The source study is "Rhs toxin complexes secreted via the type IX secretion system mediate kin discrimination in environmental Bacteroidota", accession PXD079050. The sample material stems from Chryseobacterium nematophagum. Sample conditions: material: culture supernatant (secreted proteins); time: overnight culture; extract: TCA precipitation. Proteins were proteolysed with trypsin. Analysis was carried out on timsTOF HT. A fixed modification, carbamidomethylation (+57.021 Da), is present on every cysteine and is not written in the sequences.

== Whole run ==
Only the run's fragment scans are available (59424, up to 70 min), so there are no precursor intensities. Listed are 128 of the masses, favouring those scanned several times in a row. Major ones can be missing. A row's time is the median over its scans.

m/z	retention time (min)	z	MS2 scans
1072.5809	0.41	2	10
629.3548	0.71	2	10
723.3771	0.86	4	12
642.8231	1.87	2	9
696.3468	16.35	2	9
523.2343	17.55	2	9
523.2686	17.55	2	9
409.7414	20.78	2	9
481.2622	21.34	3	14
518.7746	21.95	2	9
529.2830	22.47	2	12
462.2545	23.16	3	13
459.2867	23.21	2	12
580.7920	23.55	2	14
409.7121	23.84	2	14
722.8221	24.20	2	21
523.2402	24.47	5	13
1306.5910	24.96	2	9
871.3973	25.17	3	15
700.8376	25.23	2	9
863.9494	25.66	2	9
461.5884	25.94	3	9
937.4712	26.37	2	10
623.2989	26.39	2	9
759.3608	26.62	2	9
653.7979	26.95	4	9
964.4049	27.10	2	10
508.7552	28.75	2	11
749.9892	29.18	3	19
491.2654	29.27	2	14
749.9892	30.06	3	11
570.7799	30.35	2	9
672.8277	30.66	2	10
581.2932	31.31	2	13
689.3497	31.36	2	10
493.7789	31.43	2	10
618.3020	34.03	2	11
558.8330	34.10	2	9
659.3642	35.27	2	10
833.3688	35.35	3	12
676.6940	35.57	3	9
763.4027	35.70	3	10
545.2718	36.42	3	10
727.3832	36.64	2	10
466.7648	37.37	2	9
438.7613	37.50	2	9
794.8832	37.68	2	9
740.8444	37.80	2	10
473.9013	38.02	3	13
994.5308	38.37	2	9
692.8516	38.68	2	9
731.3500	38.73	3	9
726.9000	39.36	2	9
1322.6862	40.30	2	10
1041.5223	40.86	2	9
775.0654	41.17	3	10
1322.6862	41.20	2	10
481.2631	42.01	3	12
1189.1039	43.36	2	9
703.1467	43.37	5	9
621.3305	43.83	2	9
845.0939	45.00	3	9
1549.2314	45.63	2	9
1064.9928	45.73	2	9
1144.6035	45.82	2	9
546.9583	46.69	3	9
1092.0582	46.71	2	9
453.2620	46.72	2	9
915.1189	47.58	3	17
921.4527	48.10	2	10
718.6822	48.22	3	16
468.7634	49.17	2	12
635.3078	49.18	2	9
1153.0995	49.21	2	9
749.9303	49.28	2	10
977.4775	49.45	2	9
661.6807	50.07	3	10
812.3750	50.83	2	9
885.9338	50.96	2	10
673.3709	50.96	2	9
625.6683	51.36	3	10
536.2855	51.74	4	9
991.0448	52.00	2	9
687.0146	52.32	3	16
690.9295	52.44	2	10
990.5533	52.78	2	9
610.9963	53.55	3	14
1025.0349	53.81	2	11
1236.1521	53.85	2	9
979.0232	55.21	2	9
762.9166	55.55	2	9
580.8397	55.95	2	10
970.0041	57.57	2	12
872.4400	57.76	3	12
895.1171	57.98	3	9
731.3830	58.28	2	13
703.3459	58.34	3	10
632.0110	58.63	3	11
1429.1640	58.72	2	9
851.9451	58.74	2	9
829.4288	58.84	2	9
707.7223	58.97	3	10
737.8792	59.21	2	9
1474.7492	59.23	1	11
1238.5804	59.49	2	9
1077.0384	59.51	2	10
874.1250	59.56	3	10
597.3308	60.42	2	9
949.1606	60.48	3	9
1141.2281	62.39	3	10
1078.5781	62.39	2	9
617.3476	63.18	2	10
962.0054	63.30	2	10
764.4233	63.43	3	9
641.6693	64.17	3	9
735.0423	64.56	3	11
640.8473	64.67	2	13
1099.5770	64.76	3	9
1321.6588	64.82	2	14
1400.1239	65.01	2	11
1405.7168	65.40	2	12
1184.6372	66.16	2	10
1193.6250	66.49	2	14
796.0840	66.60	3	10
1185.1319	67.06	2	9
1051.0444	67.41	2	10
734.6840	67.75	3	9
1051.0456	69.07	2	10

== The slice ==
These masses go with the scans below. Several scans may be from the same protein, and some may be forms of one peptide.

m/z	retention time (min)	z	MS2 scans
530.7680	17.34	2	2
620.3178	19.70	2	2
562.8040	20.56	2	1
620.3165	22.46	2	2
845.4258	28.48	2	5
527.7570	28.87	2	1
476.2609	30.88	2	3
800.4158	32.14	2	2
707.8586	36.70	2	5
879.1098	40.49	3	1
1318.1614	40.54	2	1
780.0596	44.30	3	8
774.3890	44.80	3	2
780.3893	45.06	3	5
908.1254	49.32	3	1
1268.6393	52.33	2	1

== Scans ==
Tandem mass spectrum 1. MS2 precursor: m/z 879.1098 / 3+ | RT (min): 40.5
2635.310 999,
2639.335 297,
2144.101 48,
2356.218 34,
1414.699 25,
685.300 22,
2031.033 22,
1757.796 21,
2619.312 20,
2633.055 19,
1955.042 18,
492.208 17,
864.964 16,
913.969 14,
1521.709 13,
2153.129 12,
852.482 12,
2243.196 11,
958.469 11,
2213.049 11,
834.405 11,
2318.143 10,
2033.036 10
Match: DYNVLTSDKGKHYFDASTGLLYK
Probability correct: 0.90
Other possibilities: nothing close
From: Outer membrane lipoprotein carrier protein LolA (D1632_06185, A0A3M7LCP9)
Assignments:
b4	492.208
y8	852.482
y12	1414.699
y18	2031.033
y19	2144.101
b20	2213.049
p	2635.310

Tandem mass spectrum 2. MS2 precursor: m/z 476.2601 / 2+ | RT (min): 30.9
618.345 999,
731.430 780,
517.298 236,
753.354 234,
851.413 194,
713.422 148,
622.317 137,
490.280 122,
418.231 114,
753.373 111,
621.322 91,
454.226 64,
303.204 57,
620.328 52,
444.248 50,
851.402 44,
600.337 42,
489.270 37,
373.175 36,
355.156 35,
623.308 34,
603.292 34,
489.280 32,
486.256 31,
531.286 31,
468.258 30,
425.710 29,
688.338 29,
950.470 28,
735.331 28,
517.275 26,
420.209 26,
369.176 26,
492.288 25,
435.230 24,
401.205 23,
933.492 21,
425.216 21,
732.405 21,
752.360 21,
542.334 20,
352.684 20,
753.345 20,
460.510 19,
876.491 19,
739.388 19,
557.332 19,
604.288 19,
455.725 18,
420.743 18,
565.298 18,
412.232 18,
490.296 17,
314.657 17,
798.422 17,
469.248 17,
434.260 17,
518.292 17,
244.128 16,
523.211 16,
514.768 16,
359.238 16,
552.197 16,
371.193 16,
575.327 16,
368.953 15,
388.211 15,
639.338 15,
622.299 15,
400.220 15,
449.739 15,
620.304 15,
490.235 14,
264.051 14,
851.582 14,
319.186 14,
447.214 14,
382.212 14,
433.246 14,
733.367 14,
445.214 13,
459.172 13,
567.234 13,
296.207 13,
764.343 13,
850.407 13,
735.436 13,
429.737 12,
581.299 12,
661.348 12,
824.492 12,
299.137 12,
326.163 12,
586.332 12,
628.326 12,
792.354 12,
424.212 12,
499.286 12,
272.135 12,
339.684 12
Match: GYLTVDGVK
Probability correct: 0.99
Other possibilities: nothing close
From: Outer membrane lipoprotein carrier protein LolA (D1632_06185, A0A3M7LCP9)
Assignments:
y3	303.204
int. VDGV	371.193
int. TVDG	373.175
y4-H2O	400.220
y4-NH3	401.205
y4	418.231
b4	435.230
y5-H2O	499.286
y5	517.298
y6-H2O	600.337
y6	618.345
b7-H2O	688.338
y7-H2O	713.422
y7	731.430
y8-H2O	876.491

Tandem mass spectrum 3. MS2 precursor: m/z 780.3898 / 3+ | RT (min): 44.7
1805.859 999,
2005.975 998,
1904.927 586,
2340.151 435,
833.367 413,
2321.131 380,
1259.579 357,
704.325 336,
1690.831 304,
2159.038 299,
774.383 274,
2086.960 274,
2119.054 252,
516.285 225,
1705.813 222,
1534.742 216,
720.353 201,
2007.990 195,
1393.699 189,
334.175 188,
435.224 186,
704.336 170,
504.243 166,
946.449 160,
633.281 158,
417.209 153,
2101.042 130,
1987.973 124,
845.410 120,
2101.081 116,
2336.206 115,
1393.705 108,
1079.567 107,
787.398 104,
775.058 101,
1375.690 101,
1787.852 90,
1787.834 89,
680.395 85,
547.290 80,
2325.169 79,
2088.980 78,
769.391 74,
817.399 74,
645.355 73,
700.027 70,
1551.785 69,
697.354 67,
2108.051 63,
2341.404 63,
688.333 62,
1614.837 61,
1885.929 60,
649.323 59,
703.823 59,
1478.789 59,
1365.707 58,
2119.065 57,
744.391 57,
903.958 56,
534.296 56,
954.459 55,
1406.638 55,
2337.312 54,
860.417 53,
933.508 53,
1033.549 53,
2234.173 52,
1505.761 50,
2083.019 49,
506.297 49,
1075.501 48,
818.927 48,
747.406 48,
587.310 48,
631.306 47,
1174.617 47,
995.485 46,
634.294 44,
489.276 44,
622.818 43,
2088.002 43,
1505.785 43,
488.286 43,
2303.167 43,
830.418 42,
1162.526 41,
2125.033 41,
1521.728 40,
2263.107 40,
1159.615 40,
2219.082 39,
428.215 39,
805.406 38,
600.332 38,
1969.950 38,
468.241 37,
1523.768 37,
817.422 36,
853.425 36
Compared with scan 2, the neutral mass is about 1387.64 Da heavier. The peaks in common include that scan's b4. Moved by the same mass: that scan's y3 to 1690.831 (y16 here), y4 to 1805.859 (y17 here), y5 to 1904.927 (y18 here), y6 to 2005.975 (y19 here), y7 to 2119.054 (y20 here).
Match: GYLTVDGVKFPSEIEAEGN[Deamidated]GQK
Probability correct: 0.80
Other possibilities: GYLTVDGVKFPSEIEAEGNGQ[Deamidated]K, probability 0.20
The peaks do not settle the modification site.
From: Outer membrane lipoprotein carrier protein LolA (D1632_06185, A0A3M7LCP9)
Assignments (top candidate):
b3	334.175
b4-H2O	417.209
b4	435.224
y5	504.243
a5	506.297
b5-H2O	516.285
b5	534.296
b6-H2O	631.306
y6	633.281
b6	649.323
b7-H2O	688.333
b13++	697.354
y13++	703.823
y7	704.325
p-H2O+++	774.383
b8-H2O	787.398
b8	805.406
y15++	817.399
y8	833.367
b9	933.508
y9	946.449
b19-H2O++	995.485
y10	1075.501
b11-H2O	1159.615
y11	1162.526
y12	1259.579
a13	1365.707
b13-H2O	1375.690
b13	1393.699
y13	1406.638
y14	1534.742
y16	1690.831
y17-H2O	1787.852
y17	1805.859
y18	1904.927
y19-H2O	1987.973
y19	2005.975
y20-H2O	2101.042
y20	2119.054

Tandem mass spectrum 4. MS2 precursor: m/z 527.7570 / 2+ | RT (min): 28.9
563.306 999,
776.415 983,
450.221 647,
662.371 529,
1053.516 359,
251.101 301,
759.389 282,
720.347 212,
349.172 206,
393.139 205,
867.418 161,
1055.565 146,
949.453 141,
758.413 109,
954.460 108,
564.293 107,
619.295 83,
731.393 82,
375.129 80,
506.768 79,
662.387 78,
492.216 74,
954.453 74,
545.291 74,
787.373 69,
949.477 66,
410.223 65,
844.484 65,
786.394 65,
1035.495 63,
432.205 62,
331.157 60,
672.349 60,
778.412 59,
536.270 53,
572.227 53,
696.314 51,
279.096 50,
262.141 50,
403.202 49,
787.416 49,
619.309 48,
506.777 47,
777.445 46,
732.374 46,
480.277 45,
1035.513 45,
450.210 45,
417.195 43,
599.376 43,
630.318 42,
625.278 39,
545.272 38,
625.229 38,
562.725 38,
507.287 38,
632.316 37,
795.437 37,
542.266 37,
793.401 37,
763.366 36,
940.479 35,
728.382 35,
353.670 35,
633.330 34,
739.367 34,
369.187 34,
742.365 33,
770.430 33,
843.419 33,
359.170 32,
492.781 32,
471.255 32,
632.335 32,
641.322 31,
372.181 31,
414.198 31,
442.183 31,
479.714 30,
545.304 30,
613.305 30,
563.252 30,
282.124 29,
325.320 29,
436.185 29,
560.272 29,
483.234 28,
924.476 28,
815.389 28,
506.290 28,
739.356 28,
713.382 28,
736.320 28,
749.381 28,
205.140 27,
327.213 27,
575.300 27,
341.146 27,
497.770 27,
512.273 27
Compared with scan 1, this peptide measures about 1580.81 Da lighter. The peaks in common include that scan's b4. Shifted by that mass: that scan's y18 to 450.221 (y4 here), y19 to 563.306 (y5 here).
Match: DYNVLTSDK
Probability correct: 0.99
Other possibilities: nothing close
From: Outer membrane lipoprotein carrier protein LolA (D1632_06185, A0A3M7LCP9)
Assignments:
a2	251.101
y2	262.141
b2	279.096
y3-H2O	331.157
y3	349.172
b3-H2O	375.129
b3	393.139
int. LTSD	417.195
y4-H2O	432.205
y4	450.221
b4	492.216
y5-H2O	545.291
y5	563.306
y6	662.371
y7-H2O	758.413
y7-NH3	759.389
y7	776.415
Apparently also in the isolation window: VSFTDTVER, charge 2, m/z 527.26; its peaks: y5 619.309, y6 720.347, y7 867.418, y8 954.453

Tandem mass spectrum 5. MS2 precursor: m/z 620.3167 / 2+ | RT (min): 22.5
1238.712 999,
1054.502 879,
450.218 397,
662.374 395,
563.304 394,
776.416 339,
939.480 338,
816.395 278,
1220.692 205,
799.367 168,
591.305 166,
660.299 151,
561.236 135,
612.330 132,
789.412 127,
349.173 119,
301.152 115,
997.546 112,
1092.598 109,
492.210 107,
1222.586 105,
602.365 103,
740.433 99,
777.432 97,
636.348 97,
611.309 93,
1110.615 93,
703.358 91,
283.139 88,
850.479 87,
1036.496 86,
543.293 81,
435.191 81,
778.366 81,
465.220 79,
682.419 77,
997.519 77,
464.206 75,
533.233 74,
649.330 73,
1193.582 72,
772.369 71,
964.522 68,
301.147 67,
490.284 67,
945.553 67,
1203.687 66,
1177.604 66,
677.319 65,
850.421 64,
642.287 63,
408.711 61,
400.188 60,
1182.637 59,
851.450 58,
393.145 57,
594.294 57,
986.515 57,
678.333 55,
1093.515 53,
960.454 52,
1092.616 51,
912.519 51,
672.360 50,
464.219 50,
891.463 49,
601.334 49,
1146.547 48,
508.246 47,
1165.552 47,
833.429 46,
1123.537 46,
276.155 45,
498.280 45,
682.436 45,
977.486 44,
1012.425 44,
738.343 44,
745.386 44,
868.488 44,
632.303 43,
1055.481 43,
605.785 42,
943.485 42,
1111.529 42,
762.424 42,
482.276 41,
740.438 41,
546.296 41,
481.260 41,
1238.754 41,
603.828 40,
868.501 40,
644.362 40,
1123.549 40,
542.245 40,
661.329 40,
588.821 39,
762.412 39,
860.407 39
Relative to scan 4, this peptide measures about 185.12 Da heavier. The peaks in common include scan 4's y3, y4, y5, y6 and y7. Moved by the same mass: scan 4's b2 to 464.219 (b4 here), b4 to 677.319 (b6 here).
Match: GKDYNVLTSDK
Probability correct: 0.99
Other possibilities: nothing close
From: Outer membrane lipoprotein carrier protein LolA (D1632_06185, A0A3M7LCP9)
Assignments:
b3-H2O	283.139
b3	301.152
y3	349.173
y4	450.218
b4	464.219
int. DYNV	492.210
b5-NH3	561.236
y5	563.304
p-H2O++	611.309
y6-H2O	644.362
a6	649.330
b6-NH3	660.299
y6	662.374
b6	677.319
y7	776.416
b8	891.463
y8	939.480
y9-H2O	1036.496
y9	1054.502
b10	1093.515
y10-NH3	1165.552

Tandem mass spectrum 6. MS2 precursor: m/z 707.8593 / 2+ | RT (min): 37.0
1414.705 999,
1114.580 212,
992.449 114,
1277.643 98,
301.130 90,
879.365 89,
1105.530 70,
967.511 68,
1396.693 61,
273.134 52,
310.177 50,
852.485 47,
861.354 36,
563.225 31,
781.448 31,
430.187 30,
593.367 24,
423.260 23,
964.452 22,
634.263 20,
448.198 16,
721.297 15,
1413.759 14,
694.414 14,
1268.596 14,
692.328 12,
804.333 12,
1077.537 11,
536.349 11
Match: HYFDASTGLLYK
Probability correct: 0.99
Other possibilities: nothing close
From: Outer membrane lipoprotein carrier protein LolA (D1632_06185, A0A3M7LCP9)
Assignments:
a2	273.134
b2	301.130
y2	310.177
y3	423.260
b3-H2O	430.187
b3	448.198
y4	536.349
b4	563.225
y5	593.367
b5	634.263
y6	694.414
b6	721.297
y7	781.448
b7-H2O	804.333
y8	852.485
b8-H2O	861.354
b8	879.365
a9	964.452
y9	967.511
b9	992.449
a10	1077.537
b10	1105.530
y10	1114.580
b11	1268.596
y11	1277.643
p	1414.705

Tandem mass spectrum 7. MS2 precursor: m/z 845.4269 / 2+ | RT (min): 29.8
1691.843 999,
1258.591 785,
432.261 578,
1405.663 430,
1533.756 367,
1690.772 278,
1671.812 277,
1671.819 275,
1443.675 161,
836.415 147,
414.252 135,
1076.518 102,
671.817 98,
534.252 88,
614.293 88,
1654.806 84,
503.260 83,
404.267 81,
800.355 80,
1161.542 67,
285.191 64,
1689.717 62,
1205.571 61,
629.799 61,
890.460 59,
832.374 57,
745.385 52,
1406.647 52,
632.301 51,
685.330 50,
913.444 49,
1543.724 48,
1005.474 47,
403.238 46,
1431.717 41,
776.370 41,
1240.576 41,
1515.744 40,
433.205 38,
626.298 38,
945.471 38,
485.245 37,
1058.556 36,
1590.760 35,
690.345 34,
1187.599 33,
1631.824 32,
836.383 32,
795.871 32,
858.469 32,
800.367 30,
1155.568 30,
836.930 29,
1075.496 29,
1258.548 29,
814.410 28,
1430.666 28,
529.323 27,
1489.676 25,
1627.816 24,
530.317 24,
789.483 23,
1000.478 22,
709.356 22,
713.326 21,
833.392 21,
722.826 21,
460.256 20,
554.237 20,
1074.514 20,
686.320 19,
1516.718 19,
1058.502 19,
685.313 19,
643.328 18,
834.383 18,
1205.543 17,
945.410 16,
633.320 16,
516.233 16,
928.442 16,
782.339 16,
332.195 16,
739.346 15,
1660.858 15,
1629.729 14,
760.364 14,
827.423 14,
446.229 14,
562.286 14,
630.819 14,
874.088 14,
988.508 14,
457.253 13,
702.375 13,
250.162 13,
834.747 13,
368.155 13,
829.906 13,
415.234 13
Match: GVKFPSEIEAEGNGQK
Probability correct: 0.99
Other possibilities: nothing close
From: Outer membrane lipoprotein carrier protein LolA (D1632_06185, A0A3M7LCP9)
Assignments:
b3	285.191
y3	332.195
a4	404.267
b4-H2O	414.252
b4-NH3	415.234
b4	432.261
y4	446.229
int. KFPS	460.256
y5	503.260
b5	529.323
y6-H2O	614.293
y12++	629.799
y6	632.301
y7-H2O	685.330
y7-NH3	686.320
b7	745.385
y8	832.374
p-H2O++	836.415
b8	858.469
y9-NH3	928.442
y9	945.471
b10	1058.556
y10	1074.514
y11	1161.542
b11	1187.599
y12-H2O	1240.576
y12	1258.591
y13	1405.663
y14-H2O	1515.744
y14-NH3	1516.718
y14	1533.756
b15	1543.724

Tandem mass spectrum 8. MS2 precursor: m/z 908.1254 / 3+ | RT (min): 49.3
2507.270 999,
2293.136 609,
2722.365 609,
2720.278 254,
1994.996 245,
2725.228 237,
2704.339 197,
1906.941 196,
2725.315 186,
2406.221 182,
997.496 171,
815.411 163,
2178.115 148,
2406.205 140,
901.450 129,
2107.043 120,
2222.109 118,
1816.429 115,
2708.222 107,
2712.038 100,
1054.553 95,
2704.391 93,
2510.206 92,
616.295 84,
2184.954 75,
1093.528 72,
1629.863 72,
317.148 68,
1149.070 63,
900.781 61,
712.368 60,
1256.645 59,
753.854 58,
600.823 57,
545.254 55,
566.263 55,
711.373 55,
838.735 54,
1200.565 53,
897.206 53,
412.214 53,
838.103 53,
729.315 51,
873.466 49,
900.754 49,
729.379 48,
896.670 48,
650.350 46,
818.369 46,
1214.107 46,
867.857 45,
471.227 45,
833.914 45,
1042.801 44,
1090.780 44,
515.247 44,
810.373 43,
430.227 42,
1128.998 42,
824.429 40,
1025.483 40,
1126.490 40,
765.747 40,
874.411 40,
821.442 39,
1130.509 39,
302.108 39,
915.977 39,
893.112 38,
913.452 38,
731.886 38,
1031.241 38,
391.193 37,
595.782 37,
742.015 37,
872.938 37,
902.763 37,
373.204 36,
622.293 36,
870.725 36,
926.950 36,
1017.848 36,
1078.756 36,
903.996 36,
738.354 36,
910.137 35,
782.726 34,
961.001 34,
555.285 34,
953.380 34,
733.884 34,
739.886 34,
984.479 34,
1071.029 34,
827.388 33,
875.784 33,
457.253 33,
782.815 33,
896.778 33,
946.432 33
Match: SQTIDALSYNPANFPTVN[Deamidated]VEKIDGK
Probability correct: 0.65
Other possibilities: SQTIDALSYNPAN[Deamidated]FPTVNVEKIDGK, probability 0.05
The peaks do not settle the modification site.
From: Outer membrane lipoprotein carrier protein LolA (D1632_06185, A0A3M7LCP9), if the peptide is right
Assignments (top candidate):
b3	317.148
b4-H2O	412.214
b4	430.227
b5	545.254
y11++	600.823
b6	616.295
b7-H2O	711.373
b7	729.379
y18++	997.496
b10	1093.528
y15	1629.863
y17	1906.941
y19	2107.043
y20	2178.115
y21	2293.136
y22	2406.221
y23	2507.270
p	2722.365

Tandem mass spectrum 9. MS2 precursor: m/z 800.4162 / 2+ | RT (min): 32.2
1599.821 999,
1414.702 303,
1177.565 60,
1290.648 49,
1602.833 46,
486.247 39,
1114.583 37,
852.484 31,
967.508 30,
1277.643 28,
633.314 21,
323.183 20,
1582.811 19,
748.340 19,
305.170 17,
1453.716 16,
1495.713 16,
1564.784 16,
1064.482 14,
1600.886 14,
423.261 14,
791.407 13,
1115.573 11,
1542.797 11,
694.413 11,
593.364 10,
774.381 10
Relative to scan 6, this peptide measures about 185.11 Da heavier. Recurring here: that scan's y3, y5, y6, y8, y9, y10 and y11. Moved by the same mass: that scan's b2 to 486.247 (b4 here), b3 to 633.314 (b5 here), b4 to 748.340 (b6 here), b8 to 1064.482 (b10 here), b9 to 1177.565 (b11 here).
Match: GKHYFDASTGLLYK
Probability correct: 0.99
Other possibilities: nothing close
From: Outer membrane lipoprotein carrier protein LolA (D1632_06185, A0A3M7LCP9)
Assignments:
b3-H2O	305.170
b3	323.183
y3	423.261
b4	486.247
y5	593.364
b5	633.314
y6	694.413
b6	748.340
p-H2O++	791.407
y8	852.484
y9	967.508
b10	1064.482
y10	1114.583
b11	1177.565
y11	1277.643
b12	1290.648
y12	1414.702
b13	1453.716
y13	1542.797
p	1599.821

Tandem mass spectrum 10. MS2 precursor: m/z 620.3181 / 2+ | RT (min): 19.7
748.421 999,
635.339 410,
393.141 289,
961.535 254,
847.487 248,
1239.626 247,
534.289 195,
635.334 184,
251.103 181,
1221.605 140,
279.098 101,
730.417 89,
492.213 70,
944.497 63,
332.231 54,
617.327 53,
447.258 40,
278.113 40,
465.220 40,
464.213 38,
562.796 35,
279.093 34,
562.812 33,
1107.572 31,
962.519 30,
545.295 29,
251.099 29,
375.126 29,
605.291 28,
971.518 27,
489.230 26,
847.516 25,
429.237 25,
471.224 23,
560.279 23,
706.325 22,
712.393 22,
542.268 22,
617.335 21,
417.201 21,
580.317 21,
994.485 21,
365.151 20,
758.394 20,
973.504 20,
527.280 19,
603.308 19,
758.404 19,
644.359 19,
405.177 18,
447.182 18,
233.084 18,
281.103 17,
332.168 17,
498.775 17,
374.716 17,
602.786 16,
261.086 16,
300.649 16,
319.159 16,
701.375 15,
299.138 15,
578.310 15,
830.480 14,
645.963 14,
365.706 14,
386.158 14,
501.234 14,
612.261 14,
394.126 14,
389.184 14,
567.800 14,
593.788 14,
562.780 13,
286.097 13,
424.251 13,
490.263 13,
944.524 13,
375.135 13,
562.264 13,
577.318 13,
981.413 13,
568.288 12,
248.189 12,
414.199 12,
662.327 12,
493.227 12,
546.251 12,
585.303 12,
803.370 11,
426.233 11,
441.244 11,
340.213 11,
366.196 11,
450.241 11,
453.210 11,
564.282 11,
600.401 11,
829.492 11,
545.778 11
Compared with scan 4, this peptide measures about 185.12 Da heavier. Shared peaks include that scan's b2, b3 and b4. Moved by the same mass: scan 4's y2 to 447.258 (y4 here), y3 to 534.289 (y5 here), y4 to 635.334 (y6 here), y5 to 748.421 (y7 here), y6 to 847.487 (y8 here).
Match: DYNVLTSDKGK
Probability correct: 0.99
Other possibilities: nothing close
From: Outer membrane lipoprotein carrier protein LolA (D1632_06185, A0A3M7LCP9)
Assignments:
a2	251.103
b2-H2O	261.086
int. YN	278.113
b2	279.098
y3	332.231
a3	365.151
y7-H2O++	365.706
y7-NH3++	366.196
y7++	374.716
b3-H2O	375.126
b3	393.141
int. LTSD	417.201
y8++	424.251
y4-H2O	429.237
y4	447.258
a4	464.213
int. YNVL	490.263
b4	492.213
y5	534.289
y10++	562.796
b5	605.291
y6-H2O	617.327
y6	635.334
y7-H2O	730.417
y7	748.421
y8-H2O	829.492
y8	847.487
y9-NH3	944.497
y9	961.535
y10-NH3	1107.572
p	1239.626

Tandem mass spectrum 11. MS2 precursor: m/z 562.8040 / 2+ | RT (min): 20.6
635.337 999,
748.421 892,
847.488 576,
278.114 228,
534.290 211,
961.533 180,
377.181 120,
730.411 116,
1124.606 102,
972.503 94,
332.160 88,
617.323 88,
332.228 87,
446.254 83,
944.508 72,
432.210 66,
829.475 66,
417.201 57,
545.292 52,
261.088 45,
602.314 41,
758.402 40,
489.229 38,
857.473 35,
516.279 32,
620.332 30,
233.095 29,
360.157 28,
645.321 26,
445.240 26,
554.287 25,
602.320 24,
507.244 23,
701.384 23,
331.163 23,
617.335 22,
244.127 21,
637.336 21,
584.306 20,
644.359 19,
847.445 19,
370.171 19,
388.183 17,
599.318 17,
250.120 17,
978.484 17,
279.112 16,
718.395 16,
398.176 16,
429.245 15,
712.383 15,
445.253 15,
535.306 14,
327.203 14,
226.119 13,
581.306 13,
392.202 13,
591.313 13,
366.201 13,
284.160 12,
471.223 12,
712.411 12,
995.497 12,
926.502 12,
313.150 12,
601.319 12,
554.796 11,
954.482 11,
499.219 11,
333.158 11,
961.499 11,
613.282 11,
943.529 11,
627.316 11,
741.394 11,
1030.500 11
Relative to scan 10, this peptide measures about 115.03 Da lighter. Recurring here: scan 10's y3, y5, y6, y7, y8 and y9. Shifted by that mass: that scan's b3 to 278.114 (b2 here), b4 to 377.181 (b3 here).
Match: YNVLTSDKGK
Probability correct: 0.99
Other possibilities: nothing close
From: Outer membrane lipoprotein carrier protein LolA (D1632_06185, A0A3M7LCP9)
Assignments:
int. DK	244.127
a2	250.120
b2-NH3	261.088
b2	278.114
int. SDK-H2O	313.150
int. NVL	327.203
int. SDK	331.163
y3	332.228
b3-NH3	360.157
y7-NH3++	366.201
b3	377.181
int. SDKG	388.183
int. LTSD	417.201
y4-H2O	429.245
int. TSDK	432.210
y5-H2O	516.279
y5	534.290
p-NH3++	554.287
b5	591.313
y6-H2O	617.323
y6	635.337
y7-H2O	730.411
y7	748.421
y8-H2O	829.475
y8	847.488
y9-H2O	943.529
y9-NH3	944.508
y9	961.533
b9	978.484

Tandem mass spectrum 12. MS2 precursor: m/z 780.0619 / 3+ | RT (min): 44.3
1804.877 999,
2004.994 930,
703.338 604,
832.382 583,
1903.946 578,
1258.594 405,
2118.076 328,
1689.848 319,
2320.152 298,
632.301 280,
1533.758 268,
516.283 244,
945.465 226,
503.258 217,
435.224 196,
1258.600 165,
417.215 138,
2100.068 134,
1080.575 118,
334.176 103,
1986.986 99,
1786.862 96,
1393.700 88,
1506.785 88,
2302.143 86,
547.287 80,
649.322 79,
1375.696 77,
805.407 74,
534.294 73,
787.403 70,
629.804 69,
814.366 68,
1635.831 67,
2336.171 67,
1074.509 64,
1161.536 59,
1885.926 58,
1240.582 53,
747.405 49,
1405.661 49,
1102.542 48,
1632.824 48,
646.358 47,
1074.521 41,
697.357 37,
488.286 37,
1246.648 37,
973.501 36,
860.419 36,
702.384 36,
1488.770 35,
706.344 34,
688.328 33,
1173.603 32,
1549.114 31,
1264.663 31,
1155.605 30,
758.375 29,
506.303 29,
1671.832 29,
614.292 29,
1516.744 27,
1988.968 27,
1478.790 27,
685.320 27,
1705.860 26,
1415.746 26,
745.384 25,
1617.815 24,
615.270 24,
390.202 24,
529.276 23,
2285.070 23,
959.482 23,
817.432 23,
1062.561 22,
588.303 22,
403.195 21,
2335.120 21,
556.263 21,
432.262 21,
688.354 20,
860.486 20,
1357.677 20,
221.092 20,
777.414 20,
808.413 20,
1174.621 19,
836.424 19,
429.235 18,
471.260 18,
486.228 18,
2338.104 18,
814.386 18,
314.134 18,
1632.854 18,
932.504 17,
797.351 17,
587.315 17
Relative to scan 7, the neutral mass is about 648.32 Da heavier. Shared peaks include that scan's y8, y9, y10, y11, y12, y12++, y13 and y14. Moved by the same mass: that scan's b4 to 1080.575 (b10 here), b7 to 1393.700 (b13 here), b8 to 1506.785 (b14 here).
Match: GYLTVDGVKFPSEIEAEGNGQK
Probability correct: 0.99
Other possibilities: nothing close
From: Outer membrane lipoprotein carrier protein LolA (D1632_06185, A0A3M7LCP9)
Assignments:
b2	221.092
int. PSE	314.134
b3	334.176
b4-H2O	417.215
int. LTVD	429.235
int. GVKF	432.262
b4	435.224
y5-NH3	486.228
y5	503.258
b5-H2O	516.283
b5	534.294
int. PSEIE	556.263
y6-H2O	614.292
y6-NH3	615.270
y12++	629.804
y6	632.301
b6	649.322
b7-H2O	688.328
b13-H2O++	688.354
b13++	697.357
y7	703.338
b7	706.344
b14-NH3++	745.384
y14-H2O++	758.375
a8	777.414
b8-H2O	787.403
b8	805.407
y8-H2O	814.366
y8	832.382
y16-H2O++	836.424
y9	945.465
b10-H2O	1062.561
y10	1074.509
b10	1080.575
y11	1161.536
y12-H2O	1240.582
b12-H2O	1246.648
y12	1258.594
b12	1264.663
b13-H2O	1375.696
b13	1393.700
y13	1405.661
a14	1478.790
b14-H2O	1488.770
b14	1506.785
y14-NH3	1516.744
y14	1533.758
b15-H2O	1617.815
y15	1632.824
b15	1635.831
y16-H2O	1671.832
y16	1689.848
y17-H2O	1786.862
y17	1804.877
y18-H2O	1885.926
y18	1903.946
y19-H2O	1986.986
b19-H2O	1988.968
y19	2004.994
y20-H2O	2100.068
y20	2118.076

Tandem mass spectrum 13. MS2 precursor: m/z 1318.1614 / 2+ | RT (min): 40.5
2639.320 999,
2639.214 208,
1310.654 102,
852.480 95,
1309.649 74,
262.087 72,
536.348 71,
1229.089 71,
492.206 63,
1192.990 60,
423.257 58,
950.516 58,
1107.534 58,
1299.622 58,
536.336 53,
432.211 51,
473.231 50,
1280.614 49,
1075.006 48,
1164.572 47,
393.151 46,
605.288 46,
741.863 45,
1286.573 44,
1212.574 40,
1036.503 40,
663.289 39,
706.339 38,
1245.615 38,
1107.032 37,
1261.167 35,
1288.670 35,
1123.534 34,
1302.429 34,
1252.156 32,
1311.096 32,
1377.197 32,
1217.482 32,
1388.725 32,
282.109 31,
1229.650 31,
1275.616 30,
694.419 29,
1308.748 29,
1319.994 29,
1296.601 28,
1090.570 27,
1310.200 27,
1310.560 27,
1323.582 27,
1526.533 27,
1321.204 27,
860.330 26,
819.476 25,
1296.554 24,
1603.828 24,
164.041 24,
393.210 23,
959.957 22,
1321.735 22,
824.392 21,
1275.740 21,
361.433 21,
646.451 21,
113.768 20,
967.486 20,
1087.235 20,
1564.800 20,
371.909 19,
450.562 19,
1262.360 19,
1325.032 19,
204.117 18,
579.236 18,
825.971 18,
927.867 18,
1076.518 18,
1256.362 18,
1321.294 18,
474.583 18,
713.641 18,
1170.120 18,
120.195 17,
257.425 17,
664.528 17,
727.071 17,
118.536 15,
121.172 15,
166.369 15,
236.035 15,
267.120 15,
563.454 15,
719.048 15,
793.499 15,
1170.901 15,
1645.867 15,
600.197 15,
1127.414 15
Relative to scan 9, this peptide measures about 1035.49 Da heavier. Shared peaks include that scan's y3, y6 and y8.
Match: DYNVLTSDKGKHYFDASTGLLYK
Probability correct: 0.90
Other possibilities: nothing close
From: Outer membrane lipoprotein carrier protein LolA (D1632_06185, A0A3M7LCP9)
Assignments:
y3	423.257
b4	492.206
y4	536.348
b5	605.288
y6	694.419
b6	706.339
y8	852.480
b9	1036.503
b20++	1107.032
b20++ 13C	1107.534
y21-H2O++	1170.120
p-NH3++	1309.649

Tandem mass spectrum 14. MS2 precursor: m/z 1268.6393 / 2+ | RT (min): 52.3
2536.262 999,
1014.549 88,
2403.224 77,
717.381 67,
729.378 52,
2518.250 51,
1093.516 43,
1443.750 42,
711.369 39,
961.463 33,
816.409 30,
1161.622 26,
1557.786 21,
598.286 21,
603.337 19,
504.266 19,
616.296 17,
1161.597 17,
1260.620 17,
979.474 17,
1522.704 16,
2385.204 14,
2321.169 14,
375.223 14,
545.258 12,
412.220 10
Match: SQTIDALSYNPANFPTVNVEKID
Probability correct: 0.99
Other possibilities: nothing close
From: Outer membrane lipoprotein carrier protein LolA (D1632_06185, A0A3M7LCP9)
Assignments:
y3	375.223
b4-H2O	412.220
y4	504.266
b5	545.258
b6-H2O	598.286
y5	603.337
b6	616.296
b7-H2O	711.369
y6	717.381
b7	729.378
b8	816.409
b9-H2O	961.463
b9	979.474
y9	1014.549
b10	1093.516
y10	1161.622
y13	1443.750
y14	1557.786
y21	2321.169
b22-H2O	2385.204
b22	2403.224
p	2536.262

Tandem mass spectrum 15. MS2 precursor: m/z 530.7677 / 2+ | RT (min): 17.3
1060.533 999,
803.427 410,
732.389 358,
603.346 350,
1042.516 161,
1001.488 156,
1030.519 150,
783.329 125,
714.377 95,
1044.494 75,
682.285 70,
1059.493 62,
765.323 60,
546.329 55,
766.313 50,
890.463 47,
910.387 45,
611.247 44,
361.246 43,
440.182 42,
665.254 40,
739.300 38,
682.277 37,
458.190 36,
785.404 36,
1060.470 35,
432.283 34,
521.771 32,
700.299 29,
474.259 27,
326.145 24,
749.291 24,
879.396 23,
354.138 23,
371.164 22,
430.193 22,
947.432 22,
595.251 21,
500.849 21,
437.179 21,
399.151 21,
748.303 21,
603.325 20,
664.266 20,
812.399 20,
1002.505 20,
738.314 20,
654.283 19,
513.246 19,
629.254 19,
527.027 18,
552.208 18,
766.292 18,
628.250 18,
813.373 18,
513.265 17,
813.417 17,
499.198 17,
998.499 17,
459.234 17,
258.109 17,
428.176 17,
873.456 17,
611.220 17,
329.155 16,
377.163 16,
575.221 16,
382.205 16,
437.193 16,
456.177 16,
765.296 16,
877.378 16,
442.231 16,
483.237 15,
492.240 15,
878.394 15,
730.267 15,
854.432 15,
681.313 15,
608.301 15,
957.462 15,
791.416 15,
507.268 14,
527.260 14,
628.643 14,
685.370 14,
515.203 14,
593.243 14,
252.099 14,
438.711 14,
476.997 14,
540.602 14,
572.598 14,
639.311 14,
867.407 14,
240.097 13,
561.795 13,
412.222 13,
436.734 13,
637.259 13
Match: ST[Dehydrated]SAEGNATIK
Probability correct: 0.45
Other possibilities: S[Dehydrated]TSAEGNATIK, probability 0.40; STS[Dehydrated]AEGNATIK, probability 0.05
The peaks do not settle the modification site.
From: Outer membrane lipoprotein carrier protein LolA (D1632_06185, A0A3M7LCP9)
Assignments (top candidate):
b3-H2O	240.097
b3	258.109
y3	361.246
a5	430.193
y4	432.283
y9-H2O++	436.734
b5-H2O	440.182
b5	458.190
y5	546.329
y6	603.346
b7-H2O	611.247
b7	629.254
b8-H2O	682.277
b8	700.299
y7-H2O	714.377
y7	732.389
b9-H2O	783.329
y8	803.427
y9	890.463
p	1060.533

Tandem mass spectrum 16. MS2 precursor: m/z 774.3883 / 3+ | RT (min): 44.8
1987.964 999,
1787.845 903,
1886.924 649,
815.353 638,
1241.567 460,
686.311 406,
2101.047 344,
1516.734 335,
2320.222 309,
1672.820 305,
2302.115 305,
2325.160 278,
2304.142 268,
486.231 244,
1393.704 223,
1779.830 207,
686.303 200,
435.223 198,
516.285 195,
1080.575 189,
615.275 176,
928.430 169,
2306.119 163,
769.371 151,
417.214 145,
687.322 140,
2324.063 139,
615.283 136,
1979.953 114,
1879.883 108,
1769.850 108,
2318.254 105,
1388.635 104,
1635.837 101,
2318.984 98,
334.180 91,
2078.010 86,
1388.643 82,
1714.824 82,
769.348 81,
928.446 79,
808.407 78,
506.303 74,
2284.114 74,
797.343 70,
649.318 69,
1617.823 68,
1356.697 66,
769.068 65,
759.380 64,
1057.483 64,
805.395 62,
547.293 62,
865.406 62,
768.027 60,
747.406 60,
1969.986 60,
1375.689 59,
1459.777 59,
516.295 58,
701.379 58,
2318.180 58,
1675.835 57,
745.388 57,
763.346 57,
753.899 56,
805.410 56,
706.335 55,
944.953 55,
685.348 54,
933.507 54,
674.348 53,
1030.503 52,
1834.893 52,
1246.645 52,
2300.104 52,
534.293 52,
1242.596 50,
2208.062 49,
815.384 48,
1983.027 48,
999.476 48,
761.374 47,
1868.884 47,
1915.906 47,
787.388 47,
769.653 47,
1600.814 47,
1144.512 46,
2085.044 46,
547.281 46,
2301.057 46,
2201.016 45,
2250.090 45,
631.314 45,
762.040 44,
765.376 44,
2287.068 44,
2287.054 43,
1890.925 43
Match: GYLTVDGVKFPSEIEAEGN[Ammonia-loss]GQK
Probability correct: 0.45
Other possibilities: GYLTVDGVKFPSEIEAEGNGQ[Ammonia-loss]K, probability 0.25
The peaks do not settle the modification site.
From: Outer membrane lipoprotein carrier protein LolA (D1632_06185, A0A3M7LCP9), if the peptide is right
Assignments (top candidate):
b3	334.180
b4-H2O	417.214
b4	435.223
y5	486.231
b5-H2O	516.285
b5	534.293
y6	615.275
b6-H2O	631.314
b6	649.318
y13-NH3++	686.303
y7	686.311
b7	706.335
b14-NH3++	745.388
b14++	753.899
y8-H2O	797.343
b8	805.410
y15++	808.407
y8	815.353
y9	928.430
b9	933.507
y10	1057.483
b10	1080.575
y11	1144.512
y12	1241.567
b12-H2O	1246.645
b13-H2O	1375.689
y13	1388.635
b13	1393.704
y14	1516.734
b15-H2O	1617.823
b15	1635.837
y16	1672.820
y17-H2O	1769.850
y17	1787.845
y18	1886.924
y19	1987.964
y20	2101.047

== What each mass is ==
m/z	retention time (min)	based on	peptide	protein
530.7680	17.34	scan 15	ST[Dehydrated]SAEGNATIK (site uncertain)	Outer membrane lipoprotein carrier protein LolA (A0A3M7LCP9)
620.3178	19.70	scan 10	DYNVLTSDKGK	Outer membrane lipoprotein carrier protein LolA (A0A3M7LCP9)
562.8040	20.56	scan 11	YNVLTSDKGK	Outer membrane lipoprotein carrier protein LolA (A0A3M7LCP9)
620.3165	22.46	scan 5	GKDYNVLTSDK	Outer membrane lipoprotein carrier protein LolA (A0A3M7LCP9)
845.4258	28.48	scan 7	GVKFPSEIEAEGNGQK	Outer membrane lipoprotein carrier protein LolA (A0A3M7LCP9)
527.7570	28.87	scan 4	DYNVLTSDK	Outer membrane lipoprotein carrier protein LolA (A0A3M7LCP9)
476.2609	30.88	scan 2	GYLTVDGVK	Outer membrane lipoprotein carrier protein LolA (A0A3M7LCP9)
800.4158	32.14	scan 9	GKHYFDASTGLLYK	Outer membrane lipoprotein carrier protein LolA (A0A3M7LCP9)
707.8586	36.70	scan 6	HYFDASTGLLYK	Outer membrane lipoprotein carrier protein LolA (A0A3M7LCP9)
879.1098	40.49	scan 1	DYNVLTSDKGKHYFDASTGLLYK	Outer membrane lipoprotein carrier protein LolA (A0A3M7LCP9)
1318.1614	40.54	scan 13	DYNVLTSDKGKHYFDASTGLLYK	Outer membrane lipoprotein carrier protein LolA (A0A3M7LCP9)
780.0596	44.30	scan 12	GYLTVDGVKFPSEIEAEGNGQK	Outer membrane lipoprotein carrier protein LolA (A0A3M7LCP9)
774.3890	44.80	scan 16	GYLTVDGVKFPSEIEAEGN[Ammonia-loss]GQK (only a guess)	Outer membrane lipoprotein carrier protein LolA (A0A3M7LCP9), if the peptide is right
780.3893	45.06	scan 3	GYLTVDGVKFPSEIEAEGN[Deamidated]GQK (site uncertain)	Outer membrane lipoprotein carrier protein LolA (A0A3M7LCP9)
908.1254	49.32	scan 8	SQTIDALSYNPANFPTVN[Deamidated]VEKIDGK (uncertain)	Outer membrane lipoprotein carrier protein LolA (A0A3M7LCP9), if the peptide is right
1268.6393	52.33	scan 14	SQTIDALSYNPANFPTVNVEKID	Outer membrane lipoprotein carrier protein LolA (A0A3M7LCP9)

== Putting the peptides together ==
- Scans 1, 2, 3, 4, 5, 6, 7, 9, 10, 11, 12, 13, 14 and 15: 12 peptides of Outer membrane lipoprotein carrier protein LolA (D1632_06185, A0A3M7LCP9). These scans cover residues 127-207 of its 227 residues. Scans 8 and 16 may belong here too.